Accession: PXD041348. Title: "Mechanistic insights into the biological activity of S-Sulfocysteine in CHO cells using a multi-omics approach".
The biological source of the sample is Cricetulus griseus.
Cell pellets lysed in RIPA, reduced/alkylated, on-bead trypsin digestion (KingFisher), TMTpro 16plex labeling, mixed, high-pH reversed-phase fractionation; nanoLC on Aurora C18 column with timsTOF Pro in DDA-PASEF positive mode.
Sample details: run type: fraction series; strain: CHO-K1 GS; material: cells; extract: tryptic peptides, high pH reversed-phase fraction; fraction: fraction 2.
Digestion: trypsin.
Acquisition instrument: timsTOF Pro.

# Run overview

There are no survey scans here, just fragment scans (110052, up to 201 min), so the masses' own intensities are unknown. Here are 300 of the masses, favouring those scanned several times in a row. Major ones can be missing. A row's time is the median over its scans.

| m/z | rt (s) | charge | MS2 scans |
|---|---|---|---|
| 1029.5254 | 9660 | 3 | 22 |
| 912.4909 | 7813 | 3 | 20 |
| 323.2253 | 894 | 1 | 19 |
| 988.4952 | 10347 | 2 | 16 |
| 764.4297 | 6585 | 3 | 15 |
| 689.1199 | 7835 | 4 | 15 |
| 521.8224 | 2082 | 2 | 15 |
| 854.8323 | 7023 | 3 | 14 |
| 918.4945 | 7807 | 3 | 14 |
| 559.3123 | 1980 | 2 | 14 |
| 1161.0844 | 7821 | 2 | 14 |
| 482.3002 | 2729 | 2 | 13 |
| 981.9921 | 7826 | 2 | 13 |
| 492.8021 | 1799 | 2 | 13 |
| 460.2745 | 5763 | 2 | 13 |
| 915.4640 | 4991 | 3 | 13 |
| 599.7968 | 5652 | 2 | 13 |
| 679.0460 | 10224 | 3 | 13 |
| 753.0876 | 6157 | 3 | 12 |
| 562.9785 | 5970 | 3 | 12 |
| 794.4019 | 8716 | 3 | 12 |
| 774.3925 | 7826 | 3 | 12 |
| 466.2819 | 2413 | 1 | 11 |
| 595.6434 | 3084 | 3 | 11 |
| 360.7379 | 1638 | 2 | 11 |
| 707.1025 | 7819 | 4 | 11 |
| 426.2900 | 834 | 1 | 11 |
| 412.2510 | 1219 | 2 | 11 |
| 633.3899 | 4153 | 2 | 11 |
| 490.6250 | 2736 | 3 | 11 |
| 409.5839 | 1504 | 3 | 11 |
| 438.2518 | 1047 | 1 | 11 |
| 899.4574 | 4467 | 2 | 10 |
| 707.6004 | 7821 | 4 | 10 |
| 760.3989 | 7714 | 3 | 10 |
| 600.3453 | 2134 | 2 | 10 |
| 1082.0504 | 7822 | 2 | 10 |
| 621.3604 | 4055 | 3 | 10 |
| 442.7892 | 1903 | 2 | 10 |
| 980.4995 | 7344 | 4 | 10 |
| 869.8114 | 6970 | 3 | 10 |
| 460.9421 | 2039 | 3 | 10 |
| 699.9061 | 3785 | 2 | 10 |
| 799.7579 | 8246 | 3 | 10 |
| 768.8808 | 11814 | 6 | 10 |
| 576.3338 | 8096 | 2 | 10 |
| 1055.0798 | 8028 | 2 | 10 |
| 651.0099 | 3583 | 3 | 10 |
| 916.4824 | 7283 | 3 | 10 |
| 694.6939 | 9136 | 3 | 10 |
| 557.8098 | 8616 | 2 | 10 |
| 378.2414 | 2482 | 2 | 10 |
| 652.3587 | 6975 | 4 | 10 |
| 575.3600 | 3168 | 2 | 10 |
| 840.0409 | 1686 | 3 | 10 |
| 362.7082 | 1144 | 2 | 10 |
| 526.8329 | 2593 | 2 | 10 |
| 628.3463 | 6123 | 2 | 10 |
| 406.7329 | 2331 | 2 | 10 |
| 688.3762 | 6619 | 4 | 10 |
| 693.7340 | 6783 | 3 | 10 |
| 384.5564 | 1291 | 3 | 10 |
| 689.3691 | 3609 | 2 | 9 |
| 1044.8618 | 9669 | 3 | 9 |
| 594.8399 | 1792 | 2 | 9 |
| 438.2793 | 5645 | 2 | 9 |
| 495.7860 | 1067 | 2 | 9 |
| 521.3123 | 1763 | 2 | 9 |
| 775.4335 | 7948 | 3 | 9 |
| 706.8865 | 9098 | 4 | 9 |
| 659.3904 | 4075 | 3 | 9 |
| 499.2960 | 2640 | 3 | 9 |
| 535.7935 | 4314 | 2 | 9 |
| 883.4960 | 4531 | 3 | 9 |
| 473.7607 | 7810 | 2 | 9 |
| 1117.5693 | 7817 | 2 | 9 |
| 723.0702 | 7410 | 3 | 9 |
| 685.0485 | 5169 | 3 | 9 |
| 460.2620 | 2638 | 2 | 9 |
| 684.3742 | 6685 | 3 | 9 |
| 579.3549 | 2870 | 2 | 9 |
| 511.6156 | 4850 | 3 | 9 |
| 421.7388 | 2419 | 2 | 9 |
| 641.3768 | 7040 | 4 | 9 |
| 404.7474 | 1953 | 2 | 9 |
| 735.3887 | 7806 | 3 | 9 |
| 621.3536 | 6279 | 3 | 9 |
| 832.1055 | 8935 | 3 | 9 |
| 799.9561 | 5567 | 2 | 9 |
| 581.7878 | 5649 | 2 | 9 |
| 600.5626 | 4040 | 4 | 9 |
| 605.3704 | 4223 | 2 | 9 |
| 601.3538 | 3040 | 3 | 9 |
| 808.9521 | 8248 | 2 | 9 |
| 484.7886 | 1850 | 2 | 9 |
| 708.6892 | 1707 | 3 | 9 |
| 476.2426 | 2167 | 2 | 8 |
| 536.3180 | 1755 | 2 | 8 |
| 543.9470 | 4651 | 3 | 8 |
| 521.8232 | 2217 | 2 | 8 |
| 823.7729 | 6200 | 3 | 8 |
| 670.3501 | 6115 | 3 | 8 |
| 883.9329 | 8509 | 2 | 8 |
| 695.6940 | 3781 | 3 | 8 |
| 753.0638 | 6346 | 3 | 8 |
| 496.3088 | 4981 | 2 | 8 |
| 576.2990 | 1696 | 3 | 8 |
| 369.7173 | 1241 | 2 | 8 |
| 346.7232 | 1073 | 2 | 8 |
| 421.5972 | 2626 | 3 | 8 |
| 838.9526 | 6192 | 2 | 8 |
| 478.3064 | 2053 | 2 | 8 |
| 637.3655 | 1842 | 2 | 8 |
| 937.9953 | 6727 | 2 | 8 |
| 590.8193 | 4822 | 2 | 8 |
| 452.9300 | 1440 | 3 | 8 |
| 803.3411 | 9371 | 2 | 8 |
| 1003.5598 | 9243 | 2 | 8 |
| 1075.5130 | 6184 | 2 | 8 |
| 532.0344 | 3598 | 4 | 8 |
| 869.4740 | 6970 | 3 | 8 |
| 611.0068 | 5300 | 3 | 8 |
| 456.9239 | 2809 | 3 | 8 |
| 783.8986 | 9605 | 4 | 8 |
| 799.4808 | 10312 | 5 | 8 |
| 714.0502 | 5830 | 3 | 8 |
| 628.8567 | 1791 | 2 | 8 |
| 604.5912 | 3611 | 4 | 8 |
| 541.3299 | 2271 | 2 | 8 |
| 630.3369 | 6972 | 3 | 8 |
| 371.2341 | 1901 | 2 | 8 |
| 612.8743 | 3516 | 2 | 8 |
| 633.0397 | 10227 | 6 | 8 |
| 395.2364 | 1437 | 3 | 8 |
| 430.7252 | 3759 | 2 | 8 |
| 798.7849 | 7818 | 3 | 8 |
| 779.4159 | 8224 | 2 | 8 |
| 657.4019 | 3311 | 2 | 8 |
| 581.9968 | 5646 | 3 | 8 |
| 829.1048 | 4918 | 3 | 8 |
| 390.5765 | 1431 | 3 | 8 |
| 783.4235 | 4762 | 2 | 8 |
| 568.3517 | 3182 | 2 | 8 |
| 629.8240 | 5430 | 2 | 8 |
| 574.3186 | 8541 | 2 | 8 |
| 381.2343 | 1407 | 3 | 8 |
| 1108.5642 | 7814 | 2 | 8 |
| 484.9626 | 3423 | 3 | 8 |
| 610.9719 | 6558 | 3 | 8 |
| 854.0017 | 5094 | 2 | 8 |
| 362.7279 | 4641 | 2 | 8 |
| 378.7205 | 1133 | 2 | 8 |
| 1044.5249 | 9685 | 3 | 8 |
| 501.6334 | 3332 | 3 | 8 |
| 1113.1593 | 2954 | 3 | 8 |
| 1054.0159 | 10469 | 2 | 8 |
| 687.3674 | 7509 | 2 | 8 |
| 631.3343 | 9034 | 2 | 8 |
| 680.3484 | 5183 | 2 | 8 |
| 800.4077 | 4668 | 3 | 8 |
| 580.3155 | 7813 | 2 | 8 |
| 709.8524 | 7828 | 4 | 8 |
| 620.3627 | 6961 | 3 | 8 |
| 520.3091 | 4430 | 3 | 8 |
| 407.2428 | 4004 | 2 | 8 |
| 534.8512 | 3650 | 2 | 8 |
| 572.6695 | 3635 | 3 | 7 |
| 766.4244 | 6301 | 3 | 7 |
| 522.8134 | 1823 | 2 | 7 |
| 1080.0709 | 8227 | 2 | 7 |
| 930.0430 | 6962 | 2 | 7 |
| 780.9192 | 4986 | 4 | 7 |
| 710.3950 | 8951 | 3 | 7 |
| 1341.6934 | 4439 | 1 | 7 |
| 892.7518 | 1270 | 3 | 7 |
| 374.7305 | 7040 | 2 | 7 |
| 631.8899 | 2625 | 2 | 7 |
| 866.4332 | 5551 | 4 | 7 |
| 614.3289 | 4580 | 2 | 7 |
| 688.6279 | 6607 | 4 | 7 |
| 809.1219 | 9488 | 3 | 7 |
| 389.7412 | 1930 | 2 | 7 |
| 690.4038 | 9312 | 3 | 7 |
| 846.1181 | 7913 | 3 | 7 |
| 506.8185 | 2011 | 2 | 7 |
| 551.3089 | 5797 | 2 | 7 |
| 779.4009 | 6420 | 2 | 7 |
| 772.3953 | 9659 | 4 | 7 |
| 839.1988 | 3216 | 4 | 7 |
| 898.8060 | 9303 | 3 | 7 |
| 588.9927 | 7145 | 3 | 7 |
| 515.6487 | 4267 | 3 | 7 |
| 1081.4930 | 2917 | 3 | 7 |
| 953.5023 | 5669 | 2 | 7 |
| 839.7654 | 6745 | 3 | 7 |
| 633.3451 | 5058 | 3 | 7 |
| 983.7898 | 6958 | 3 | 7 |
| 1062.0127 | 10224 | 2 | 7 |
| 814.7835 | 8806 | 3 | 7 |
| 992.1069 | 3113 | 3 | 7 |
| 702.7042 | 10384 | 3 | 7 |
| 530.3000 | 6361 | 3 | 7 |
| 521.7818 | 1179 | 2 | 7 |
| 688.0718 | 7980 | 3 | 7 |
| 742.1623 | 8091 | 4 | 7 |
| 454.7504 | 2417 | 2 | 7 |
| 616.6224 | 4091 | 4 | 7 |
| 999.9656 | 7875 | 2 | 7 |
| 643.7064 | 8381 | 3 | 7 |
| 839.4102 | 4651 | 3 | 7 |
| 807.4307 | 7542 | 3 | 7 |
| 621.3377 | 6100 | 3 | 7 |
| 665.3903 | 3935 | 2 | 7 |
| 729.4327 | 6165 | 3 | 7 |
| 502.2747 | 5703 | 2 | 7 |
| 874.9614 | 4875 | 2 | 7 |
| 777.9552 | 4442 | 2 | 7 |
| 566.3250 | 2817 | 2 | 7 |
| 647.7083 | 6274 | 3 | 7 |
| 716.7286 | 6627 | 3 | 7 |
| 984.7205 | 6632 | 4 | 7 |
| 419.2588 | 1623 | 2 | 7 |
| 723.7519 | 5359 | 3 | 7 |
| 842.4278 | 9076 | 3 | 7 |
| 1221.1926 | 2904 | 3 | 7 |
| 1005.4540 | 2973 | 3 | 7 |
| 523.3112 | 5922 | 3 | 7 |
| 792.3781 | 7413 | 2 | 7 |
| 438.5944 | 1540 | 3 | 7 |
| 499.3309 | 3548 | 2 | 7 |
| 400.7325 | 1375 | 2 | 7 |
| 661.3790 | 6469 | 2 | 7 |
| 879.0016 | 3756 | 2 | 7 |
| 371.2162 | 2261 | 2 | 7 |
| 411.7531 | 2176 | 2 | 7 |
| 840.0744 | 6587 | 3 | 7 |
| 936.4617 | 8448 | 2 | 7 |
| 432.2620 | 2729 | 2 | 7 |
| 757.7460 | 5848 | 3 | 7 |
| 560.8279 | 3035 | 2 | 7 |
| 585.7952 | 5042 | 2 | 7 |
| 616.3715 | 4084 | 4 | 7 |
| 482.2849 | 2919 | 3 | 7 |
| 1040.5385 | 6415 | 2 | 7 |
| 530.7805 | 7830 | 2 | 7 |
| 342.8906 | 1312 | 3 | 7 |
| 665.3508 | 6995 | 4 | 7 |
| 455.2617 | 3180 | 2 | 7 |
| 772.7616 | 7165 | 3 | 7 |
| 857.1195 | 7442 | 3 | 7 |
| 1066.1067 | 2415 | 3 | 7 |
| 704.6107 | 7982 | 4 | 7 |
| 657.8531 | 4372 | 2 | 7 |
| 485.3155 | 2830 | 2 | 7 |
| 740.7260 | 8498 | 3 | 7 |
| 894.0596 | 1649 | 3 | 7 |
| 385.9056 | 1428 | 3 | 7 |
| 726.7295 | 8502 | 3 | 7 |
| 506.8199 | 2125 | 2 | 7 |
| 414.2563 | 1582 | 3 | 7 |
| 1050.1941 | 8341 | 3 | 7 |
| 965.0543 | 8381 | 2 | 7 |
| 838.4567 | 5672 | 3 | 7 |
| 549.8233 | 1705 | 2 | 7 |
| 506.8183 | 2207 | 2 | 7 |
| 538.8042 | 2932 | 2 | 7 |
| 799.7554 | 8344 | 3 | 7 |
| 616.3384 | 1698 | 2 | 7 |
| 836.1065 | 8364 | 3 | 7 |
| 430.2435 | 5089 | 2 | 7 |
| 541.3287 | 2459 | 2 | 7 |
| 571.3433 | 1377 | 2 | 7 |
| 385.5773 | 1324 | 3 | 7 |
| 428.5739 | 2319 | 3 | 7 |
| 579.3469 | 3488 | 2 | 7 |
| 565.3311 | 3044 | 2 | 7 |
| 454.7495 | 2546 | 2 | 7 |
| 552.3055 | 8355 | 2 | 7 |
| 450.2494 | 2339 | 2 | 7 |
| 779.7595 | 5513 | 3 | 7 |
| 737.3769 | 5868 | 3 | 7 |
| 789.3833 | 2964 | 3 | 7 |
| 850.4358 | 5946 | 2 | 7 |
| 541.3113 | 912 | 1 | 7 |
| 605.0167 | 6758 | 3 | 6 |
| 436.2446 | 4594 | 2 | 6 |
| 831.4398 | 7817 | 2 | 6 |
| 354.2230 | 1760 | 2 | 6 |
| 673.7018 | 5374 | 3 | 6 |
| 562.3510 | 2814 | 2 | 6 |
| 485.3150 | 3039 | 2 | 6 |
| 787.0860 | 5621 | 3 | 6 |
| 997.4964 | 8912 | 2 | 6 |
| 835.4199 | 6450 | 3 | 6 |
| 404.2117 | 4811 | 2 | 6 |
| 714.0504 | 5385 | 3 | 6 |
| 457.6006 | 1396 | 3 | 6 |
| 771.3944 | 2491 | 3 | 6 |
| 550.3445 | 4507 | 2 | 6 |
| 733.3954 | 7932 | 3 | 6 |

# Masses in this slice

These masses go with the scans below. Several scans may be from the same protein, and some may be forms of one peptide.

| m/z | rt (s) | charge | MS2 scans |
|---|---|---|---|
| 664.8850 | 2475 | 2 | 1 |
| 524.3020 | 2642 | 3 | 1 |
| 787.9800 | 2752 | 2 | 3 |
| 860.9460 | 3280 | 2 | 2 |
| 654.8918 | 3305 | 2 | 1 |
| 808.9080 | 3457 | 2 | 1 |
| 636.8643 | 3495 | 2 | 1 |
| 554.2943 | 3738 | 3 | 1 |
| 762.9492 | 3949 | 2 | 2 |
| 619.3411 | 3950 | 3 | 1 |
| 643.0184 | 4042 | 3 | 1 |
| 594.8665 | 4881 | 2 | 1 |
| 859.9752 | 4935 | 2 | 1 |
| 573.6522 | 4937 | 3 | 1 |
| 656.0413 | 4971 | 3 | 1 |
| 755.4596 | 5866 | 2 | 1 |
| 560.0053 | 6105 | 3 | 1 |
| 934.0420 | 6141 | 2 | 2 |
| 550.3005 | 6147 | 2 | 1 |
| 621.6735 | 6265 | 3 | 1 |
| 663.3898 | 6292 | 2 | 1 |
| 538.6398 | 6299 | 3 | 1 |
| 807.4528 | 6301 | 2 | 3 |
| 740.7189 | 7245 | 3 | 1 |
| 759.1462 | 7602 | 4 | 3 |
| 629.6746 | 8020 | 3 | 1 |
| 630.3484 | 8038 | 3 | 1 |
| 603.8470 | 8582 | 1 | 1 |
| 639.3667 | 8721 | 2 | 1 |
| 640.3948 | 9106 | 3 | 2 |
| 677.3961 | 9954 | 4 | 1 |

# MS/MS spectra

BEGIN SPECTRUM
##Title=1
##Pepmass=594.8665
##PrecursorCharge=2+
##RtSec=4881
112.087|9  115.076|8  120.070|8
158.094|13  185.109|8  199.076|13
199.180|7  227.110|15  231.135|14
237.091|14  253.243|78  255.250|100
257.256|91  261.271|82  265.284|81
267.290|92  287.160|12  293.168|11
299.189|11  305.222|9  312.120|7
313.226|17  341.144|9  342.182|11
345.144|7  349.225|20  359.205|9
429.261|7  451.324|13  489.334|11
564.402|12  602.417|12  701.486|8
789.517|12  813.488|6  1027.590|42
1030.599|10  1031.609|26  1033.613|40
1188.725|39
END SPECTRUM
Top candidate: [TMTpro]-ALIVEPSR
Est. probability: 0.90
Close rivals: none close
Source protein: ATP-dependent RNA helicase (Ddx1, A0A8C2M6G7)
Ion assignments: 112.087 = immonium R-NH3 | 158.094 = y1-NH3 | 359.205 = y3 | 489.334 = b2 | 602.417 = b3 | 701.486 = b4 | 813.488 = y7 | 1188.725 = parent

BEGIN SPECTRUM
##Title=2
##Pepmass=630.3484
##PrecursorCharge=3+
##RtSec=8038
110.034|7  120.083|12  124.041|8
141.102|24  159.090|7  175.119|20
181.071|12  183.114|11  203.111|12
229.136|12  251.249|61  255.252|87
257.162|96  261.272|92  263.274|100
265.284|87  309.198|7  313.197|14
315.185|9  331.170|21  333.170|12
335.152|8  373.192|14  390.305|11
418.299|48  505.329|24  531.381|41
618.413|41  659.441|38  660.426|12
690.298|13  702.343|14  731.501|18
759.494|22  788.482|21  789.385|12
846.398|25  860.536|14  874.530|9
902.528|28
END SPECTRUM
Top candidate: [TMTpro]-ILEVVNQVQEEER
Est. probability: 0.99
Close rivals: none close
Source protein: Endonuclease domain containing 1 (Endod1, A0A061I7Y2)
Ion assignments: 175.119 = y1 | 390.305 = a1 | 418.299 = b1 | 531.381 = b2 | 660.426 = b3 | 759.494 = b4
Apparently also in the isolation window: [TMTpro]-TVLLEALGSPSEDVR/3 at m/z 630.69, with 505.329 = b2 | 618.413 = b3 | 702.343 = y6 | 731.501 = b4 | 846.398 = y8 | 860.536 = b5

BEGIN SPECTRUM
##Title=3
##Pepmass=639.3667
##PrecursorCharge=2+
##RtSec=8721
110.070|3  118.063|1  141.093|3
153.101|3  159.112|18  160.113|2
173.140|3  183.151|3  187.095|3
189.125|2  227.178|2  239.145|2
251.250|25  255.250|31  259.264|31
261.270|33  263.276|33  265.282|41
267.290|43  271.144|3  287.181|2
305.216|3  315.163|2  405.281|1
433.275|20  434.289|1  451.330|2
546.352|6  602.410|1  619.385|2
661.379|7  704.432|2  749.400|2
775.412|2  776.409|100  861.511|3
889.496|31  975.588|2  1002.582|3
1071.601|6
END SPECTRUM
Top candidate: [TMTpro]-QIDDILSVA
Est. probability: 0.99
Close rivals: none close
Source protein: Aldo-keto reductase family 1 member A1 (AKR1A1, O70473)
Ion assignments: 189.125 = y2 | 305.216 = cleaved tag | 405.281 = a1 | 433.275 = b1 | 546.352 = b2 | 661.379 = b3 | 776.409 = b4 | 889.496 = b5 | 1002.582 = b6 | 1071.601 = b7-H2O

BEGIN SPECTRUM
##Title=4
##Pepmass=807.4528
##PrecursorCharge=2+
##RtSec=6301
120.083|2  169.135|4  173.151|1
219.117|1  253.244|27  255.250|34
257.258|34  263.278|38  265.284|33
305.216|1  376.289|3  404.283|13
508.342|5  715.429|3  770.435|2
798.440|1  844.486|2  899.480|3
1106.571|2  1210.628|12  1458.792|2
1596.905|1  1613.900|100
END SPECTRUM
Top candidate: [TMTpro]-VPVDEFDGK[TMTpro]
Est. probability: 0.90
Close rivals: none close
Source protein: ATP-dependent RNA helicase (Ddx1, A0A8C2M6G7)
Ion assignments: 120.083 = immonium F | 305.216 = cleaved tag | 376.289 = a1 | 404.283 = b1 | 508.342 = y2 | 715.429 = b4 | 770.435 = y4 | 899.480 = y5 | 1106.571 = b7 | 1210.628 = y8 | 1613.900 = parent

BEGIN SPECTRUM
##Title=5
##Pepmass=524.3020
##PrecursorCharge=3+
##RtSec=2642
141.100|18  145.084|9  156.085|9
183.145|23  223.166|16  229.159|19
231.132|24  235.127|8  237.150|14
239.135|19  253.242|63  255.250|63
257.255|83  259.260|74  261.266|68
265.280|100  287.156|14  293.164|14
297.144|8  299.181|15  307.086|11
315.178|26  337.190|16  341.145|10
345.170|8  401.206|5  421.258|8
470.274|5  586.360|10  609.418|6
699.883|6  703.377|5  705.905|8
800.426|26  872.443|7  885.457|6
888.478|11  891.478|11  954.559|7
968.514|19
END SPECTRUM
Top candidate: [TMTpro]-AARPAPLSAEQR
Est. probability: 0.90
Close rivals: none close
Source protein: Endonuclease domain containing 1 (Endod1, A0A061I7Y2)
Ion assignments: 586.360 = b3-NH3 | 703.377 = y6 | 800.426 = y7 | 968.514 = y9

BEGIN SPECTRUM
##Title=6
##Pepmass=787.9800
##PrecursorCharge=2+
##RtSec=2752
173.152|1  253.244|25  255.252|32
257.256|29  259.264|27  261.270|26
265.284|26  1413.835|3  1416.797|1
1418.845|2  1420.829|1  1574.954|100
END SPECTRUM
Top candidate: no confident match

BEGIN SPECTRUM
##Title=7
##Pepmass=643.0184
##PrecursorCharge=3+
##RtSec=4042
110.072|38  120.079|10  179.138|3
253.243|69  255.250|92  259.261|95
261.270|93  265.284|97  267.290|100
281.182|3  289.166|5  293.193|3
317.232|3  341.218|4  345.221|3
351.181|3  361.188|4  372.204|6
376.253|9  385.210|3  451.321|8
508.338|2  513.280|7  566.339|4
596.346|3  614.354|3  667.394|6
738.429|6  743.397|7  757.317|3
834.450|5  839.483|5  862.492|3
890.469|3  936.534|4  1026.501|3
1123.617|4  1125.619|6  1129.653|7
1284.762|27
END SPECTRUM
Top candidate: [TMTpro]-AHTEFTPTATDK[TMTpro]
Est. probability: 0.90
Close rivals: none close
Source protein: Beta-2-microglobulin (B2M, Q9WV24)
Ion assignments: 110.072 = immonium H | 120.079 = immonium F | 372.204 = b4++ | 376.253 = b1 | 451.321 = y1 | 566.339 = y2 | 596.346 = b3-H2O | 614.354 = b3 | 667.394 = y3 | 738.429 = y4 | 743.397 = b4 | 839.483 = y5 | 890.469 = b5 | 936.534 = y6

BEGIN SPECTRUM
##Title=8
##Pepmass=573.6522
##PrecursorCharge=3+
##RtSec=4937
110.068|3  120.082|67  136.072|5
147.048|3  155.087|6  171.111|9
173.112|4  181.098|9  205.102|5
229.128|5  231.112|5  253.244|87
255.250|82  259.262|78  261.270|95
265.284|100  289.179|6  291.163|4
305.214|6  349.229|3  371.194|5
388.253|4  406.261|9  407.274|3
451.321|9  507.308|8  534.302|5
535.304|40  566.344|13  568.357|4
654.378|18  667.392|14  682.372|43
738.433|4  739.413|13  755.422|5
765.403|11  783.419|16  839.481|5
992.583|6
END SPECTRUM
Against scan 7, this peptide measures about 208.10 Da lighter. Shared peaks include that scan's y1, y2, y3, y4 and y5. Moved by the same mass: that scan's b3 to 406.261 (b1 here), b4 to 535.304 (b2 here), b5 to 682.372 (b3 here).
Top candidate: [TMTpro]-TEFTPTATDK[TMTpro]
Est. probability: 0.99
Close rivals: none close
Source protein: Beta-2-microglobulin (B2M, Q9WV24)
Ion assignments: 120.082 = immonium F | 305.214 = cleaved tag | 371.194 = TPTA internal | 406.261 = b1 | 451.321 = y1 | 507.308 = a2 | 535.304 = b2 | 566.344 = y2 | 654.378 = a3 | 667.392 = y3 | 682.372 = b3 | 738.433 = y4 | 755.422 = a4 | 765.403 = b4-H2O | 783.419 = b4 | 839.481 = y5

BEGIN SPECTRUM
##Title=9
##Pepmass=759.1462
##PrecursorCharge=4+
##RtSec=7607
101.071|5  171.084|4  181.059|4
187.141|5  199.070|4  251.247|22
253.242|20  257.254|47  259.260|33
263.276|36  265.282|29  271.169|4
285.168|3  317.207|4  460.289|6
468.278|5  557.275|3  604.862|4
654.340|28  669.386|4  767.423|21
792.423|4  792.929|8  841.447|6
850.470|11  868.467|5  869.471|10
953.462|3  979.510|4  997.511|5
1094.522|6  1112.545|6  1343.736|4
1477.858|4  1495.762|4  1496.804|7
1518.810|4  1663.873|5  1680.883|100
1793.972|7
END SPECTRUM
Top candidate: [TMTpro]-YADLTEDQLPSC[Carbamidomethyl]ESLK[TMTpro]DTIAR
Est. probability: 0.99
Close rivals: none close
Source protein: Phosphoglycerate mutase (Pgam1, A0A8C2QCM0)
Ion assignments: 101.071 = immonium Q | 460.289 = y4 | 468.278 = b1 | 654.340 = b3 | 767.423 = b4 | 792.423 = y11++ | 850.470 = b5-H2O | 868.467 = b5 | 979.510 = b6-H2O | 997.511 = b6 | 1094.522 = b7-H2O | 1112.545 = b7 | 1496.804 = y10 | 1663.873 = y12-NH3 | 1680.883 = y12 | 1793.972 = y13

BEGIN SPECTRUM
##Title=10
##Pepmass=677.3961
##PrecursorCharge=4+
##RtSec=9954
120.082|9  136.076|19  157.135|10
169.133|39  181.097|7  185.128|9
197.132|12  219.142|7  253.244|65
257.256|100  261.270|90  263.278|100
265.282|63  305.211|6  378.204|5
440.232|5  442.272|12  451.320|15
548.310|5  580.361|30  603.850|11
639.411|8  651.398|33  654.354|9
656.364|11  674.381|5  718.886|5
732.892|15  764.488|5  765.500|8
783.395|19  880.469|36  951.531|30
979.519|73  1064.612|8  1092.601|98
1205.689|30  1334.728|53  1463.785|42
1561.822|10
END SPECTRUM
Top candidate: [TMTpro]-HPDEPVLLEEPVVLALAEK[TMTpro]
Est. probability: 0.99
Close rivals: none close
Source protein: Aldo-keto reductase family 1 member A1 (AKR1A1, O70473)
Ion assignments: 442.272 = b1 | 451.320 = y1 | 580.361 = y2 | 651.398 = y3 | 654.354 = b3 | 764.488 = y4 | 783.395 = b4 | 979.519 = b6 | 1064.612 = a7 | 1092.601 = b7 | 1205.689 = b8 | 1334.728 = b9 | 1463.785 = b10

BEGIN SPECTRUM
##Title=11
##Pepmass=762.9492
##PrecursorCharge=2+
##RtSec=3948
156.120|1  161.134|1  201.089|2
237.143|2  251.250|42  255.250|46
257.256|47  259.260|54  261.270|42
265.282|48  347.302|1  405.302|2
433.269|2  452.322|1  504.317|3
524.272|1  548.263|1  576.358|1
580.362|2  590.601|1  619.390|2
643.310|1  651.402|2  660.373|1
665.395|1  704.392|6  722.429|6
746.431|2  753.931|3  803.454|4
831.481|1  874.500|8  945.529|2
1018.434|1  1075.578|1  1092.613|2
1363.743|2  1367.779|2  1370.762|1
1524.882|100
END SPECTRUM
Top candidate: [TMTpro]-QAAEVAAEK[TMTpro]
Est. probability: 0.90
Close rivals: none close
Source protein: Pre-mRNA-splicing factor RBM22 (Rbm22, A0A8C2MDD4)
Ion assignments: 433.269 = b1 | 504.317 = b2 | 580.362 = y2 | 651.402 = y3 | 704.392 = b4 | 722.429 = y4 | 753.931 = parent-H2O++ | 803.454 = b5 | 874.500 = b6 | 945.529 = b7 | 1075.578 = y8-NH3 | 1092.613 = y8 | 1524.882 = parent

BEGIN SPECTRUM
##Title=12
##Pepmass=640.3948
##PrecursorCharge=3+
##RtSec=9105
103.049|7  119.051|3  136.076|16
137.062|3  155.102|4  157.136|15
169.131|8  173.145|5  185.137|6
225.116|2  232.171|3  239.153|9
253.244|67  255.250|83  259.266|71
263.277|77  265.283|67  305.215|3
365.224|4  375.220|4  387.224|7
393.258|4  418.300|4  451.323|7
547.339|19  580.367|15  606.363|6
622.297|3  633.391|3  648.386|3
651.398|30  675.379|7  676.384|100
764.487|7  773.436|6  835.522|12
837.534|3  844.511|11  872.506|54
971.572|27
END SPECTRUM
Against scan 10, this peptide measures about 787.39 Da lighter. Shared peaks include scan 10's y1, y2, y3 and y4. Shifted by that mass: scan 10's b8 to 418.300 (b1 here), b9 to 547.339 (b2 here), b10 to 676.384 (b3 here).
Top candidate: [TMTpro]-LEEPVVLALAEK[TMTpro]
Est. probability: 0.99
Close rivals: none close
Source protein: Aldo-keto reductase family 1 member A1 (AKR1A1, O70473)
Ion assignments: 305.215 = cleaved tag | 418.300 = b1 | 451.323 = y1 | 547.339 = b2 | 580.367 = y2 | 633.391 = y3-H2O | 648.386 = a3 | 651.398 = y3 | 676.384 = b3 | 764.487 = y4 | 773.436 = b4 | 835.522 = y5 | 844.511 = a5 | 872.506 = b5 | 971.572 = b6

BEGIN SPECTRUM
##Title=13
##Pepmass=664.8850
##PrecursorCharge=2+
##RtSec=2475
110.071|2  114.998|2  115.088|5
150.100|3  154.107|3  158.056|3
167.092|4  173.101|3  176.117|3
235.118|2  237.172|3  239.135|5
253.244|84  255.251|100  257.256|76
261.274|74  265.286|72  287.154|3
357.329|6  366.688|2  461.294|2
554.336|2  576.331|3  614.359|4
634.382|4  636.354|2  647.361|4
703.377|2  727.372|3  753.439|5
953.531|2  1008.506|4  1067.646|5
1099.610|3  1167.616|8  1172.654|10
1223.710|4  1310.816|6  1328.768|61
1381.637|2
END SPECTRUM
Top candidate: unidentified

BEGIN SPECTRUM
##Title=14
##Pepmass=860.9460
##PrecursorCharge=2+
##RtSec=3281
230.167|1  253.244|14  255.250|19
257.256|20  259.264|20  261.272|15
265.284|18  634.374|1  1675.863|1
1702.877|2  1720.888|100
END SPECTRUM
Top candidate: [TMTpro]-TEVC[Carbamidomethyl]QTC[Carbamidomethyl]SK[TMTpro]
Est. probability: 0.60
Close rivals: none close
Source protein: Pre-mRNA-splicing factor RBM22 (Rbm22, A0A8C2MDD4), if the peptide is right
Ion assignments: 634.374 = b3 | 1720.888 = parent

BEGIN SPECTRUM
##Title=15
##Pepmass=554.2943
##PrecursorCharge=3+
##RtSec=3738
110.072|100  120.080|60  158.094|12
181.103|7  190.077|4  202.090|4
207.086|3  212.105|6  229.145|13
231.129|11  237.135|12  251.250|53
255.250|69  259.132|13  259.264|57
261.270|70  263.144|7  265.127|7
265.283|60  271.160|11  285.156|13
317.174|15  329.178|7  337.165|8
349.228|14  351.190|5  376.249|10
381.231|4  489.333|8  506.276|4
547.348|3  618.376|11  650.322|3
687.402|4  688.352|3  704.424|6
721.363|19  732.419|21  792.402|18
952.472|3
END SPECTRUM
Top candidate: [TMTpro]-ALENHAAAFQER
Est. probability: 0.99
Close rivals: none close
Source protein: Mannosyl-oligosaccharide glucosidase (Mogs, A0A9J7K0I4)
Ion assignments: 110.072 = immonium H | 120.080 = immonium F | 158.094 = y1-NH3 | 376.249 = b1 | 489.333 = b2 | 506.276 = b7++ | 618.376 = b3 | 650.322 = y5 | 704.424 = a4 | 721.363 = y6 | 732.419 = b4 | 792.402 = y7

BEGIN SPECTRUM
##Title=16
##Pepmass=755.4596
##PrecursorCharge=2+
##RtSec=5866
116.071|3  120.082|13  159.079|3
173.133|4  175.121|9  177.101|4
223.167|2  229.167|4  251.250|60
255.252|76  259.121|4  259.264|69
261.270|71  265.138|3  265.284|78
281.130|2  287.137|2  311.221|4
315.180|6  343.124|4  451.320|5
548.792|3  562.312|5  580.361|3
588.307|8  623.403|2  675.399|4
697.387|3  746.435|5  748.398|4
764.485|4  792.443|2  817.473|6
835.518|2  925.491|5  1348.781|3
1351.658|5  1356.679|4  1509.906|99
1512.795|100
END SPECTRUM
Top candidate: [TMTpro]-QELAALEK[TMTpro]
Est. probability: 0.80
Close rivals: none close
Source protein: ATP-dependent RNA helicase (Ddx1, A0A8C2M6G7), if the peptide is right
Ion assignments: 451.320 = y1 | 562.312 = b2 | 580.361 = y2 | 675.399 = b3 | 746.435 = b4 | 764.485 = y4 | 817.473 = b5 | 835.518 = y5 | 1509.906 = parent

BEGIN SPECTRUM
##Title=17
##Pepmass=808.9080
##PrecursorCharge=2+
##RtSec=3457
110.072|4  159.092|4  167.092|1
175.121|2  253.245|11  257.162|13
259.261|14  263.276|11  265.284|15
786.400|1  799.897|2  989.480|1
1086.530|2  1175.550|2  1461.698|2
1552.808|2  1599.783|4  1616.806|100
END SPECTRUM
Top candidate: [TMTpro]-HGESAWNLENR
Est. probability: 0.90
Close rivals: none close
Source protein: Phosphoglycerate mutase (Pgam1, A0A8C2QCM0)
Ion assignments: 110.072 = immonium H | 159.092 = immonium W | 175.121 = y1 | 786.400 = b5 | 799.897 = parent-H2O++ | 989.480 = y8 | 1086.530 = b7 | 1175.550 = y10 | 1616.806 = parent

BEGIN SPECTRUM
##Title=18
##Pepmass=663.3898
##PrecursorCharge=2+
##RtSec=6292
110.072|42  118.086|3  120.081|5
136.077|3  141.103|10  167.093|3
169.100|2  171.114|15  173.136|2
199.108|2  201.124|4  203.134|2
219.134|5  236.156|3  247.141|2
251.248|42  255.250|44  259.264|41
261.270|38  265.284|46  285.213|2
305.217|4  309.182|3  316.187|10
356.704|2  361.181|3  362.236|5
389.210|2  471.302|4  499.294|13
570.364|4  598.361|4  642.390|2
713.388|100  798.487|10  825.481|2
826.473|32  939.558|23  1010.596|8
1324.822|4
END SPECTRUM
Top candidate: [TMTpro]-GHVDILAPTV
Est. probability: 0.99
Close rivals: none close
Source protein: ATP-dependent RNA helicase (Ddx1, A0A8C2M6G7)
Ion assignments: 110.072 = immonium H | 118.086 = y1 | 171.114 = PT-CO internal | 199.108 = PT internal | 201.124 = y2-H2O | 219.134 = y2 | 316.187 = y3 | 362.236 = b1 | 471.302 = a2 | 499.294 = b2 | 570.364 = a3 | 598.361 = b3 | 713.388 = b4 | 826.473 = b5 | 939.558 = b6 | 1010.596 = b7

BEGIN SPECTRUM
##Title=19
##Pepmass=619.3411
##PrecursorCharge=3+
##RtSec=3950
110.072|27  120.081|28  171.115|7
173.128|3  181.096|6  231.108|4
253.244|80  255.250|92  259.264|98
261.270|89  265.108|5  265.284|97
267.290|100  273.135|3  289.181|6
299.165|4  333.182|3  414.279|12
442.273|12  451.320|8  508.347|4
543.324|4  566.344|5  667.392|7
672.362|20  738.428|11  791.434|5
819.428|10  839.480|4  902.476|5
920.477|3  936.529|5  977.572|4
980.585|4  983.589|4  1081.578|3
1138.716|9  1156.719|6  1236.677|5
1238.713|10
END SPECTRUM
Relative to scan 7, this peptide measures about 71.03 Da lighter. Recurring here: that scan's y1, y2, y3, y4, y5 and y6. Moved by the same mass: that scan's b3 to 543.324 (b2 here), b4 to 672.362 (b3 here), b5 to 819.428 (b4 here).
Top candidate: [TMTpro]-HTEFTPTATDK[TMTpro]
Est. probability: 0.99
Close rivals: none close
Source protein: Beta-2-microglobulin (B2M, Q9WV24)
Ion assignments: 110.072 = immonium H | 120.081 = immonium F | 414.279 = a1 | 442.273 = b1 | 451.320 = y1 | 543.324 = b2 | 566.344 = y2 | 667.392 = y3 | 672.362 = b3 | 738.428 = y4 | 791.434 = a4 | 819.428 = b4 | 839.480 = y5 | 902.476 = b5-H2O | 920.477 = b5 | 936.529 = y6

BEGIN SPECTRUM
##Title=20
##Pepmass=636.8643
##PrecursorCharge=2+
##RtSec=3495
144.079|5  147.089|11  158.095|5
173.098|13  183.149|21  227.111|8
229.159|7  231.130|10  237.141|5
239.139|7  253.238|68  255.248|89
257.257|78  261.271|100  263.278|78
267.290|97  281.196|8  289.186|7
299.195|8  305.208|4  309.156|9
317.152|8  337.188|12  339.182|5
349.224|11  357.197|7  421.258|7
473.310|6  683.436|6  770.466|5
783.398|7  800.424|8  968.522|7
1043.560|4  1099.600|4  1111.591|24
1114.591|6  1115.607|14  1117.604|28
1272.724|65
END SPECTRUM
Top candidate: [TMTpro]-PAPLSAEQR
Est. probability: 0.60
Close rivals: none close
Source protein: Endonuclease domain containing 1 (Endod1, A0A061I7Y2), if the peptide is right
Ion assignments: 158.095 = y1-NH3 | 473.310 = b2 | 683.436 = b4 | 770.466 = b5 | 783.398 = y7-NH3 | 800.424 = y7 | 1272.724 = parent

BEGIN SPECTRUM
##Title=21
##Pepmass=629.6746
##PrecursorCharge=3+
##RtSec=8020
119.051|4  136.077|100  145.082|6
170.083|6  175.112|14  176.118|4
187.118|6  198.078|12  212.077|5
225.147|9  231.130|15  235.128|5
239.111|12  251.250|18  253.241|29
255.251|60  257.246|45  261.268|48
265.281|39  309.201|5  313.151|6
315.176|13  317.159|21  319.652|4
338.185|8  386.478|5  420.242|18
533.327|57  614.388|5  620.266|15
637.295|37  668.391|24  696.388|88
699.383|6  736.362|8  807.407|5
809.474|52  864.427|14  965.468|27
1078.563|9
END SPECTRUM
Top candidate: [TMTpro]-DLYIITGAVPSDYR
Est. probability: 0.99
Close rivals: none close
Source protein: Endonuclease domain containing 1 (Endod1, A0A061I7Y2)
Ion assignments: 136.077 = immonium Y | 338.185 = y2 | 420.242 = b1 | 533.327 = b2 | 620.266 = y5-NH3 | 637.295 = y5 | 668.391 = a3 | 696.388 = b3 | 736.362 = y6 | 807.407 = y7 | 809.474 = b4 | 864.427 = y8 | 965.468 = y9 | 1078.563 = y10

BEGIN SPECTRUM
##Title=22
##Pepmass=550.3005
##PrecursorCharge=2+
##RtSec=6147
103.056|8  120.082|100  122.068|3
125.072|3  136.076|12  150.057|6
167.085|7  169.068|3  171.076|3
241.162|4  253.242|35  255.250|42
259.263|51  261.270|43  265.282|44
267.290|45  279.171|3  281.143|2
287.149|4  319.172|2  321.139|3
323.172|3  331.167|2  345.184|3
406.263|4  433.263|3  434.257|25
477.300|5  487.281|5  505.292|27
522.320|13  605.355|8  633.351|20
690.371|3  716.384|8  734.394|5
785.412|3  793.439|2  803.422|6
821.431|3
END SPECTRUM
Top candidate: [TMTpro]-EAQTSFL
Est. probability: 0.95
Close rivals: none close
Source protein: ATP-dependent RNA helicase (Ddx1, A0A8C2M6G7)
Ion assignments: 120.082 = immonium F | 279.171 = y2 | 406.263 = a1 | 434.257 = b1 | 477.300 = a2 | 487.281 = b2-H2O | 505.292 = b2 | 605.355 = a3 | 633.351 = b3 | 716.384 = b4-H2O | 734.394 = b4 | 793.439 = a5 | 803.422 = b5-H2O | 821.431 = b5

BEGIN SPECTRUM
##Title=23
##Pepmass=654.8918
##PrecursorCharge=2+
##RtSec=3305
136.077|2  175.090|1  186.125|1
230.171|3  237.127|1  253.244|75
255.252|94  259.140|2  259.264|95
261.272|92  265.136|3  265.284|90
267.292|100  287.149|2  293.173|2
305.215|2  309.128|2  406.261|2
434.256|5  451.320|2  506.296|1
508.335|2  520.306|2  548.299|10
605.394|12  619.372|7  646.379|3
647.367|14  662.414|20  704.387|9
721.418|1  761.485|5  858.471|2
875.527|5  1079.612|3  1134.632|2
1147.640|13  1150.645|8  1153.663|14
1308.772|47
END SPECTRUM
Top candidate: [TMTpro]-ENVGPGK[TMTpro]
Est. probability: 0.90
Close rivals: none close
Source protein: Aldo-keto reductase family 1 member A1 (AKR1A1, O70473)
Ion assignments: 305.215 = cleaved tag | 406.261 = a1 | 434.256 = b1 | 451.320 = y1 | 508.335 = y2 | 520.306 = a2 | 548.299 = b2 | 605.394 = y3 | 619.372 = a3 | 646.379 = parent-NH3++ | 647.367 = b3 | 662.414 = y4 | 704.387 = b4 | 761.485 = y5 | 858.471 = b6 | 875.527 = y6 | 1308.772 = parent

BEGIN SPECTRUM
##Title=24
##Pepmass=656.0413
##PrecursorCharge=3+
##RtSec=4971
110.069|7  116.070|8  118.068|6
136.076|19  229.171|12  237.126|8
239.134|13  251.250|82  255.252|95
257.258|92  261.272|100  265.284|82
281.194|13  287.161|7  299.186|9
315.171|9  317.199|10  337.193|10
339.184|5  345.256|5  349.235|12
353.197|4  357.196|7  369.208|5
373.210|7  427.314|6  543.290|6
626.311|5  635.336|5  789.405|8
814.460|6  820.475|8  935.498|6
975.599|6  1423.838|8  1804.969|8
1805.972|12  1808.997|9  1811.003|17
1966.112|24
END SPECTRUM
Top candidate: [TMTpro]-LTIEDDK[TMTpro]PAAER
Est. probability: 0.60
Close rivals: none close
Source protein: U3 small nucleolar RNA-associated protein 18 homolog (Utp18, A0A9J7JTS5), if the peptide is right
Ion assignments: 543.290 = y5 | 975.599 = y6 | 1423.838 = b7 | 1966.112 = parent

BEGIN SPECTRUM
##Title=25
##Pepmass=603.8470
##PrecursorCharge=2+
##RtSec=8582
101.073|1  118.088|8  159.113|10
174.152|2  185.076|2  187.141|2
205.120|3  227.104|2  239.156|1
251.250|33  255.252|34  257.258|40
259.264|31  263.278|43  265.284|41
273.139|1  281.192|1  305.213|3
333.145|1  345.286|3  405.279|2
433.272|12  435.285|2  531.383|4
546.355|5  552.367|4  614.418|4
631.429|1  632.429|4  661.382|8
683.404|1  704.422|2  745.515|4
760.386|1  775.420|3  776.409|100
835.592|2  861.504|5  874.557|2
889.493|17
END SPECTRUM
Against scan 3, this peptide measures about 71.04 Da lighter. The peaks in common include scan 3's b1, b2, b3, b4 and b5. Shifted by that mass: that scan's y2 to 118.088 (y1 here).
Top candidate: [TMTpro]-QIDDILSV
Est. probability: 0.99
Close rivals: none close
Source protein: Aldo-keto reductase family 1 member A1 (AKR1A1, O70473)
Ion assignments: 118.088 = y1 | 205.120 = y2 | 305.213 = cleaved tag | 405.279 = a1 | 433.272 = b1 | 546.355 = b2 | 661.382 = b3 | 776.409 = b4 | 861.504 = a5 | 889.493 = b5

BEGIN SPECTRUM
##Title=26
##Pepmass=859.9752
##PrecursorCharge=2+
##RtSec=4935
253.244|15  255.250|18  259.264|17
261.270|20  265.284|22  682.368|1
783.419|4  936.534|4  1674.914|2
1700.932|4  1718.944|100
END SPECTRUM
Against scan 19, the neutral mass is about 137.07 Da lighter. Shared peaks include that scan's y6. Moved by the same mass: scan 19's b4 to 682.368 (b3 here), b5 to 783.419 (b4 here).
Top candidate: [TMTpro]-TEFTPTATDK[TMTpro]
Est. probability: 0.60
Close rivals: none close
Source protein: Beta-2-microglobulin (B2M, Q9WV24), if the peptide is right
Ion assignments: 682.368 = b3 | 783.419 = b4 | 936.534 = y6 | 1718.944 = parent

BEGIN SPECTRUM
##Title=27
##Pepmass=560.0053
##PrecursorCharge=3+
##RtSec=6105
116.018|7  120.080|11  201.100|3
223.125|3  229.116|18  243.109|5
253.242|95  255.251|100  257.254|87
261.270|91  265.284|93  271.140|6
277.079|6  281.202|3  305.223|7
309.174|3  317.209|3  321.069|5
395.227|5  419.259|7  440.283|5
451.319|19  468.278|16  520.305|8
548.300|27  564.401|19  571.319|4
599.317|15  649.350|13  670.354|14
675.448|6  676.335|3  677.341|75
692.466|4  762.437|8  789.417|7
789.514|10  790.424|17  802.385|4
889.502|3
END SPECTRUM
Top candidate: [TMTpro]-NEEIVPQIK[TMTpro]
Est. probability: 0.99
Close rivals: none close
Source protein: Phosphoglycerate mutase (Pgam1, A0A8C2QCM0)
Ion assignments: 419.259 = b1 | 451.319 = y1 | 520.305 = a2 | 548.300 = b2 | 564.401 = y2 | 649.350 = a3 | 677.341 = b3 | 692.466 = y3 | 789.514 = y4 | 790.424 = b4 | 889.502 = b5

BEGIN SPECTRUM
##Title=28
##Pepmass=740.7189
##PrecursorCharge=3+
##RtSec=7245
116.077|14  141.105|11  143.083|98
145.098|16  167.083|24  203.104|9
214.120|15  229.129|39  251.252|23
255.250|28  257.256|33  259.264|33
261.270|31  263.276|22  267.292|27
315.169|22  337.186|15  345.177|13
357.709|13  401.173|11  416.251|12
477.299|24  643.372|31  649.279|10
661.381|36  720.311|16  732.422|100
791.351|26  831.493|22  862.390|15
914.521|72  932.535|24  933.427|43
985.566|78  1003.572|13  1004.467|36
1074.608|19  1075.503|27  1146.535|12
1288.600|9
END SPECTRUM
Top candidate: [TMTpro]-TAPSAVTAAAAAAAAAEEESR
Est. probability: 0.99
Close rivals: none close
Source protein: U3 small nucleolar RNA-associated protein 18 homolog (Utp18, A0A9J7JTS5)
Ion assignments: 143.083 = AA internal | 214.120 = AAA internal | 477.299 = b2 | 643.372 = b4-H2O | 649.279 = y5 | 661.381 = b4 | 720.311 = y6 | 732.422 = b5 | 791.351 = y7 | 831.493 = b6 | 862.390 = y8 | 914.521 = b7-H2O | 932.535 = b7 | 933.427 = y9 | 985.566 = b8-H2O | 1003.572 = b8 | 1004.467 = y10 | 1074.608 = b9 | 1075.503 = y11 | 1146.535 = y12 | 1288.600 = y14

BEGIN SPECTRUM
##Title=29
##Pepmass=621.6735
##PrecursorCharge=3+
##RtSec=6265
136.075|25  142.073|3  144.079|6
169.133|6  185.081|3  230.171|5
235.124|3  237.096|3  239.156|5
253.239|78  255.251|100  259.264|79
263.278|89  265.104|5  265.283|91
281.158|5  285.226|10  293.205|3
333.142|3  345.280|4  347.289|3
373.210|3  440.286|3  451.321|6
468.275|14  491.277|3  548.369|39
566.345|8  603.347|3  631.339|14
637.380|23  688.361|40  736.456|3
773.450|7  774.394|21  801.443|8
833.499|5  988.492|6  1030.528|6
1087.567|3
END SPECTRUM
Top candidate: [TMTpro]-YYGINDPVADK[TMTpro]
Est. probability: 0.99
Close rivals: none close
Source protein: Pre-mRNA-splicing factor RBM22 (Rbm22, A0A8C2MDD4)
Ion assignments: 136.075 = immonium Y | 440.286 = a1 | 451.321 = y1 | 468.275 = b1 | 566.345 = y2 | 603.347 = a2 | 631.339 = b2 | 637.380 = y3 | 688.361 = b3 | 736.456 = y4 | 773.450 = a4 | 801.443 = b4 | 833.499 = y5 | 1030.528 = b6

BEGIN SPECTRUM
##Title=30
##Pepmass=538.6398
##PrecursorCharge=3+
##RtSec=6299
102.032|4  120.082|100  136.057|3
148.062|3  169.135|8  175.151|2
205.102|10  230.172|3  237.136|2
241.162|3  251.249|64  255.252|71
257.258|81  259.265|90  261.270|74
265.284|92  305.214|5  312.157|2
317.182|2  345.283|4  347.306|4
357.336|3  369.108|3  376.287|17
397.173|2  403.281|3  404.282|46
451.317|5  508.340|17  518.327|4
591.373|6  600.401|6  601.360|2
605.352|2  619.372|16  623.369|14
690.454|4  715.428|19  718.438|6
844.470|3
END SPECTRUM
Same neutral mass as scan 4, at another charge and at about the same time. Shared peaks include that scan's b1, b4 and y2.
Top candidate: [TMTpro]-VPVDEFDGK[TMTpro]
Est. probability: 0.99
Close rivals: none close
Source protein: ATP-dependent RNA helicase (Ddx1, A0A8C2M6G7)
Ion assignments: 120.082 = immonium F | 305.214 = cleaved tag | 376.287 = a1 | 404.282 = b1 | 451.317 = y1 | 508.340 = y2 | 600.401 = b3 | 605.352 = y3-H2O | 623.369 = y3 | 715.428 = b4 | 844.470 = b5

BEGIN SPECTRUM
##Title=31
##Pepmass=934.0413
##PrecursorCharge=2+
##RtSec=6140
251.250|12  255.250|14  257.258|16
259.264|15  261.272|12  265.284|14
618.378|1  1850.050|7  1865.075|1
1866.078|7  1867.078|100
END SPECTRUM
Top candidate: [TMTpro]-ELAEQTLNNVK[TMTpro]
Est. probability: 0.60
Close rivals: none close
Source protein: ATP-dependent RNA helicase (Ddx1, A0A8C2M6G7), if the peptide is right
Ion assignments: 618.378 = b3 | 1867.078 = parent

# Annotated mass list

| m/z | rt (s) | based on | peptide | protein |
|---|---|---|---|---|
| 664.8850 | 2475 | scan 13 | unassigned | - |
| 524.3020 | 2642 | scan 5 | [TMTpro]-AARPAPLSAEQR | Endod1 |
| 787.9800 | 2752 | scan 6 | unassigned | - |
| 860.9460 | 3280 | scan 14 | [TMTpro]-TEVC[Carbamidomethyl]QTC[Carbamidomethyl]SK[TMTpro] (uncertain) | Rbm22, if the peptide is right |
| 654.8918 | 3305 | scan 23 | [TMTpro]-ENVGPGK[TMTpro] | AKR1A1 |
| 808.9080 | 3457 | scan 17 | [TMTpro]-HGESAWNLENR | Pgam1 |
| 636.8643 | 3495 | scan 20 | [TMTpro]-PAPLSAEQR (uncertain) | Endod1, if the peptide is right |
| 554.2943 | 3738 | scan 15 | [TMTpro]-ALENHAAAFQER | Mogs |
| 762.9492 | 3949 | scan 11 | [TMTpro]-QAAEVAAEK[TMTpro] | Rbm22 |
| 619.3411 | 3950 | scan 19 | [TMTpro]-HTEFTPTATDK[TMTpro] | B2M |
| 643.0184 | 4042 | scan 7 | [TMTpro]-AHTEFTPTATDK[TMTpro] | B2M |
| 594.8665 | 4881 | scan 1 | [TMTpro]-ALIVEPSR | Ddx1 |
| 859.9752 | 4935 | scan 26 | [TMTpro]-TEFTPTATDK[TMTpro] (uncertain) | B2M, if the peptide is right |
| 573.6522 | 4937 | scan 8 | [TMTpro]-TEFTPTATDK[TMTpro] | B2M |
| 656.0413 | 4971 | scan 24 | [TMTpro]-LTIEDDK[TMTpro]PAAER (uncertain) | Utp18, if the peptide is right |
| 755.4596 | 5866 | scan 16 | [TMTpro]-QELAALEK[TMTpro] (uncertain) | Ddx1, if the peptide is right |
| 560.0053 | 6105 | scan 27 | [TMTpro]-NEEIVPQIK[TMTpro] | Pgam1 |
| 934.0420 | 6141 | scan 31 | [TMTpro]-ELAEQTLNNVK[TMTpro] (uncertain) | Ddx1, if the peptide is right |
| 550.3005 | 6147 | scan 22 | [TMTpro]-EAQTSFL | Ddx1 |
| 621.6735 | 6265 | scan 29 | [TMTpro]-YYGINDPVADK[TMTpro] | Rbm22 |
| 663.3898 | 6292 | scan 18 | [TMTpro]-GHVDILAPTV | Ddx1 |
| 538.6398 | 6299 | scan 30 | [TMTpro]-VPVDEFDGK[TMTpro] | Ddx1 |
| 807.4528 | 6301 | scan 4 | [TMTpro]-VPVDEFDGK[TMTpro] | Ddx1 |
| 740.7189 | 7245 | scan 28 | [TMTpro]-TAPSAVTAAAAAAAAAEEESR | Utp18 |
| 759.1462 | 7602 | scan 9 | [TMTpro]-YADLTEDQLPSC[Carbamidomethyl]ESLK[TMTpro]DTIAR | Pgam1 |
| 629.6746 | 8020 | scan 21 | [TMTpro]-DLYIITGAVPSDYR | Endod1 |
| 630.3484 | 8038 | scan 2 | [TMTpro]-ILEVVNQVQEEER | Endod1 |
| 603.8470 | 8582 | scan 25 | [TMTpro]-QIDDILSV | AKR1A1 |
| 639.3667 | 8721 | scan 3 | [TMTpro]-QIDDILSVA | AKR1A1 |
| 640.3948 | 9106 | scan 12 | [TMTpro]-LEEPVVLALAEK[TMTpro] | AKR1A1 |
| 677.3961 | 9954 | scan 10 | [TMTpro]-HPDEPVLLEEPVVLALAEK[TMTpro] | AKR1A1 |

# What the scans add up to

- Scans 1, 4, 18, 22 and 30: 4 peptides of ATP-dependent RNA helicase (Ddx1, A0A8C2M6G7). These scans cover residues 289-296, 679-687, 703-712 and 721-727 of its 740 residues. Scans 16 and 31 may belong here too.
- Scans 2, 5 and 21: 3 peptides of Endonuclease domain containing 1 (Endod1, A0A061I7Y2). These scans cover residues 83-94, 195-208 and 282-294 of its 500 residues. Scan 20 may belong here too.
- Scans 3, 10, 12, 23 and 25: 5 peptides of Aldo-keto reductase family 1 member A1 (AKR1A1, O70473). These scans cover residues 61-67, 167-175 and 221-239 of its 324 residues.
- Scans 7, 8 and 19: 3 peptides of Beta-2-microglobulin (B2M, Q9WV24). These scans cover residues 86-97 of its 119 residues. Scan 26 may belong here too.
- Scans 9, 17 and 27: 3 peptides of Phosphoglycerate mutase (Pgam1, A0A8C2QCM0). These scans cover residues 11-21, 142-162 and 168-176 of its 254 residues.
- Scans 11 and 29: 2 peptides of Pre-mRNA-splicing factor RBM22 (Rbm22, A0A8C2MDD4). These scans cover residues 202-212 and 278-286 of its 420 residues. Scan 14 may belong here too.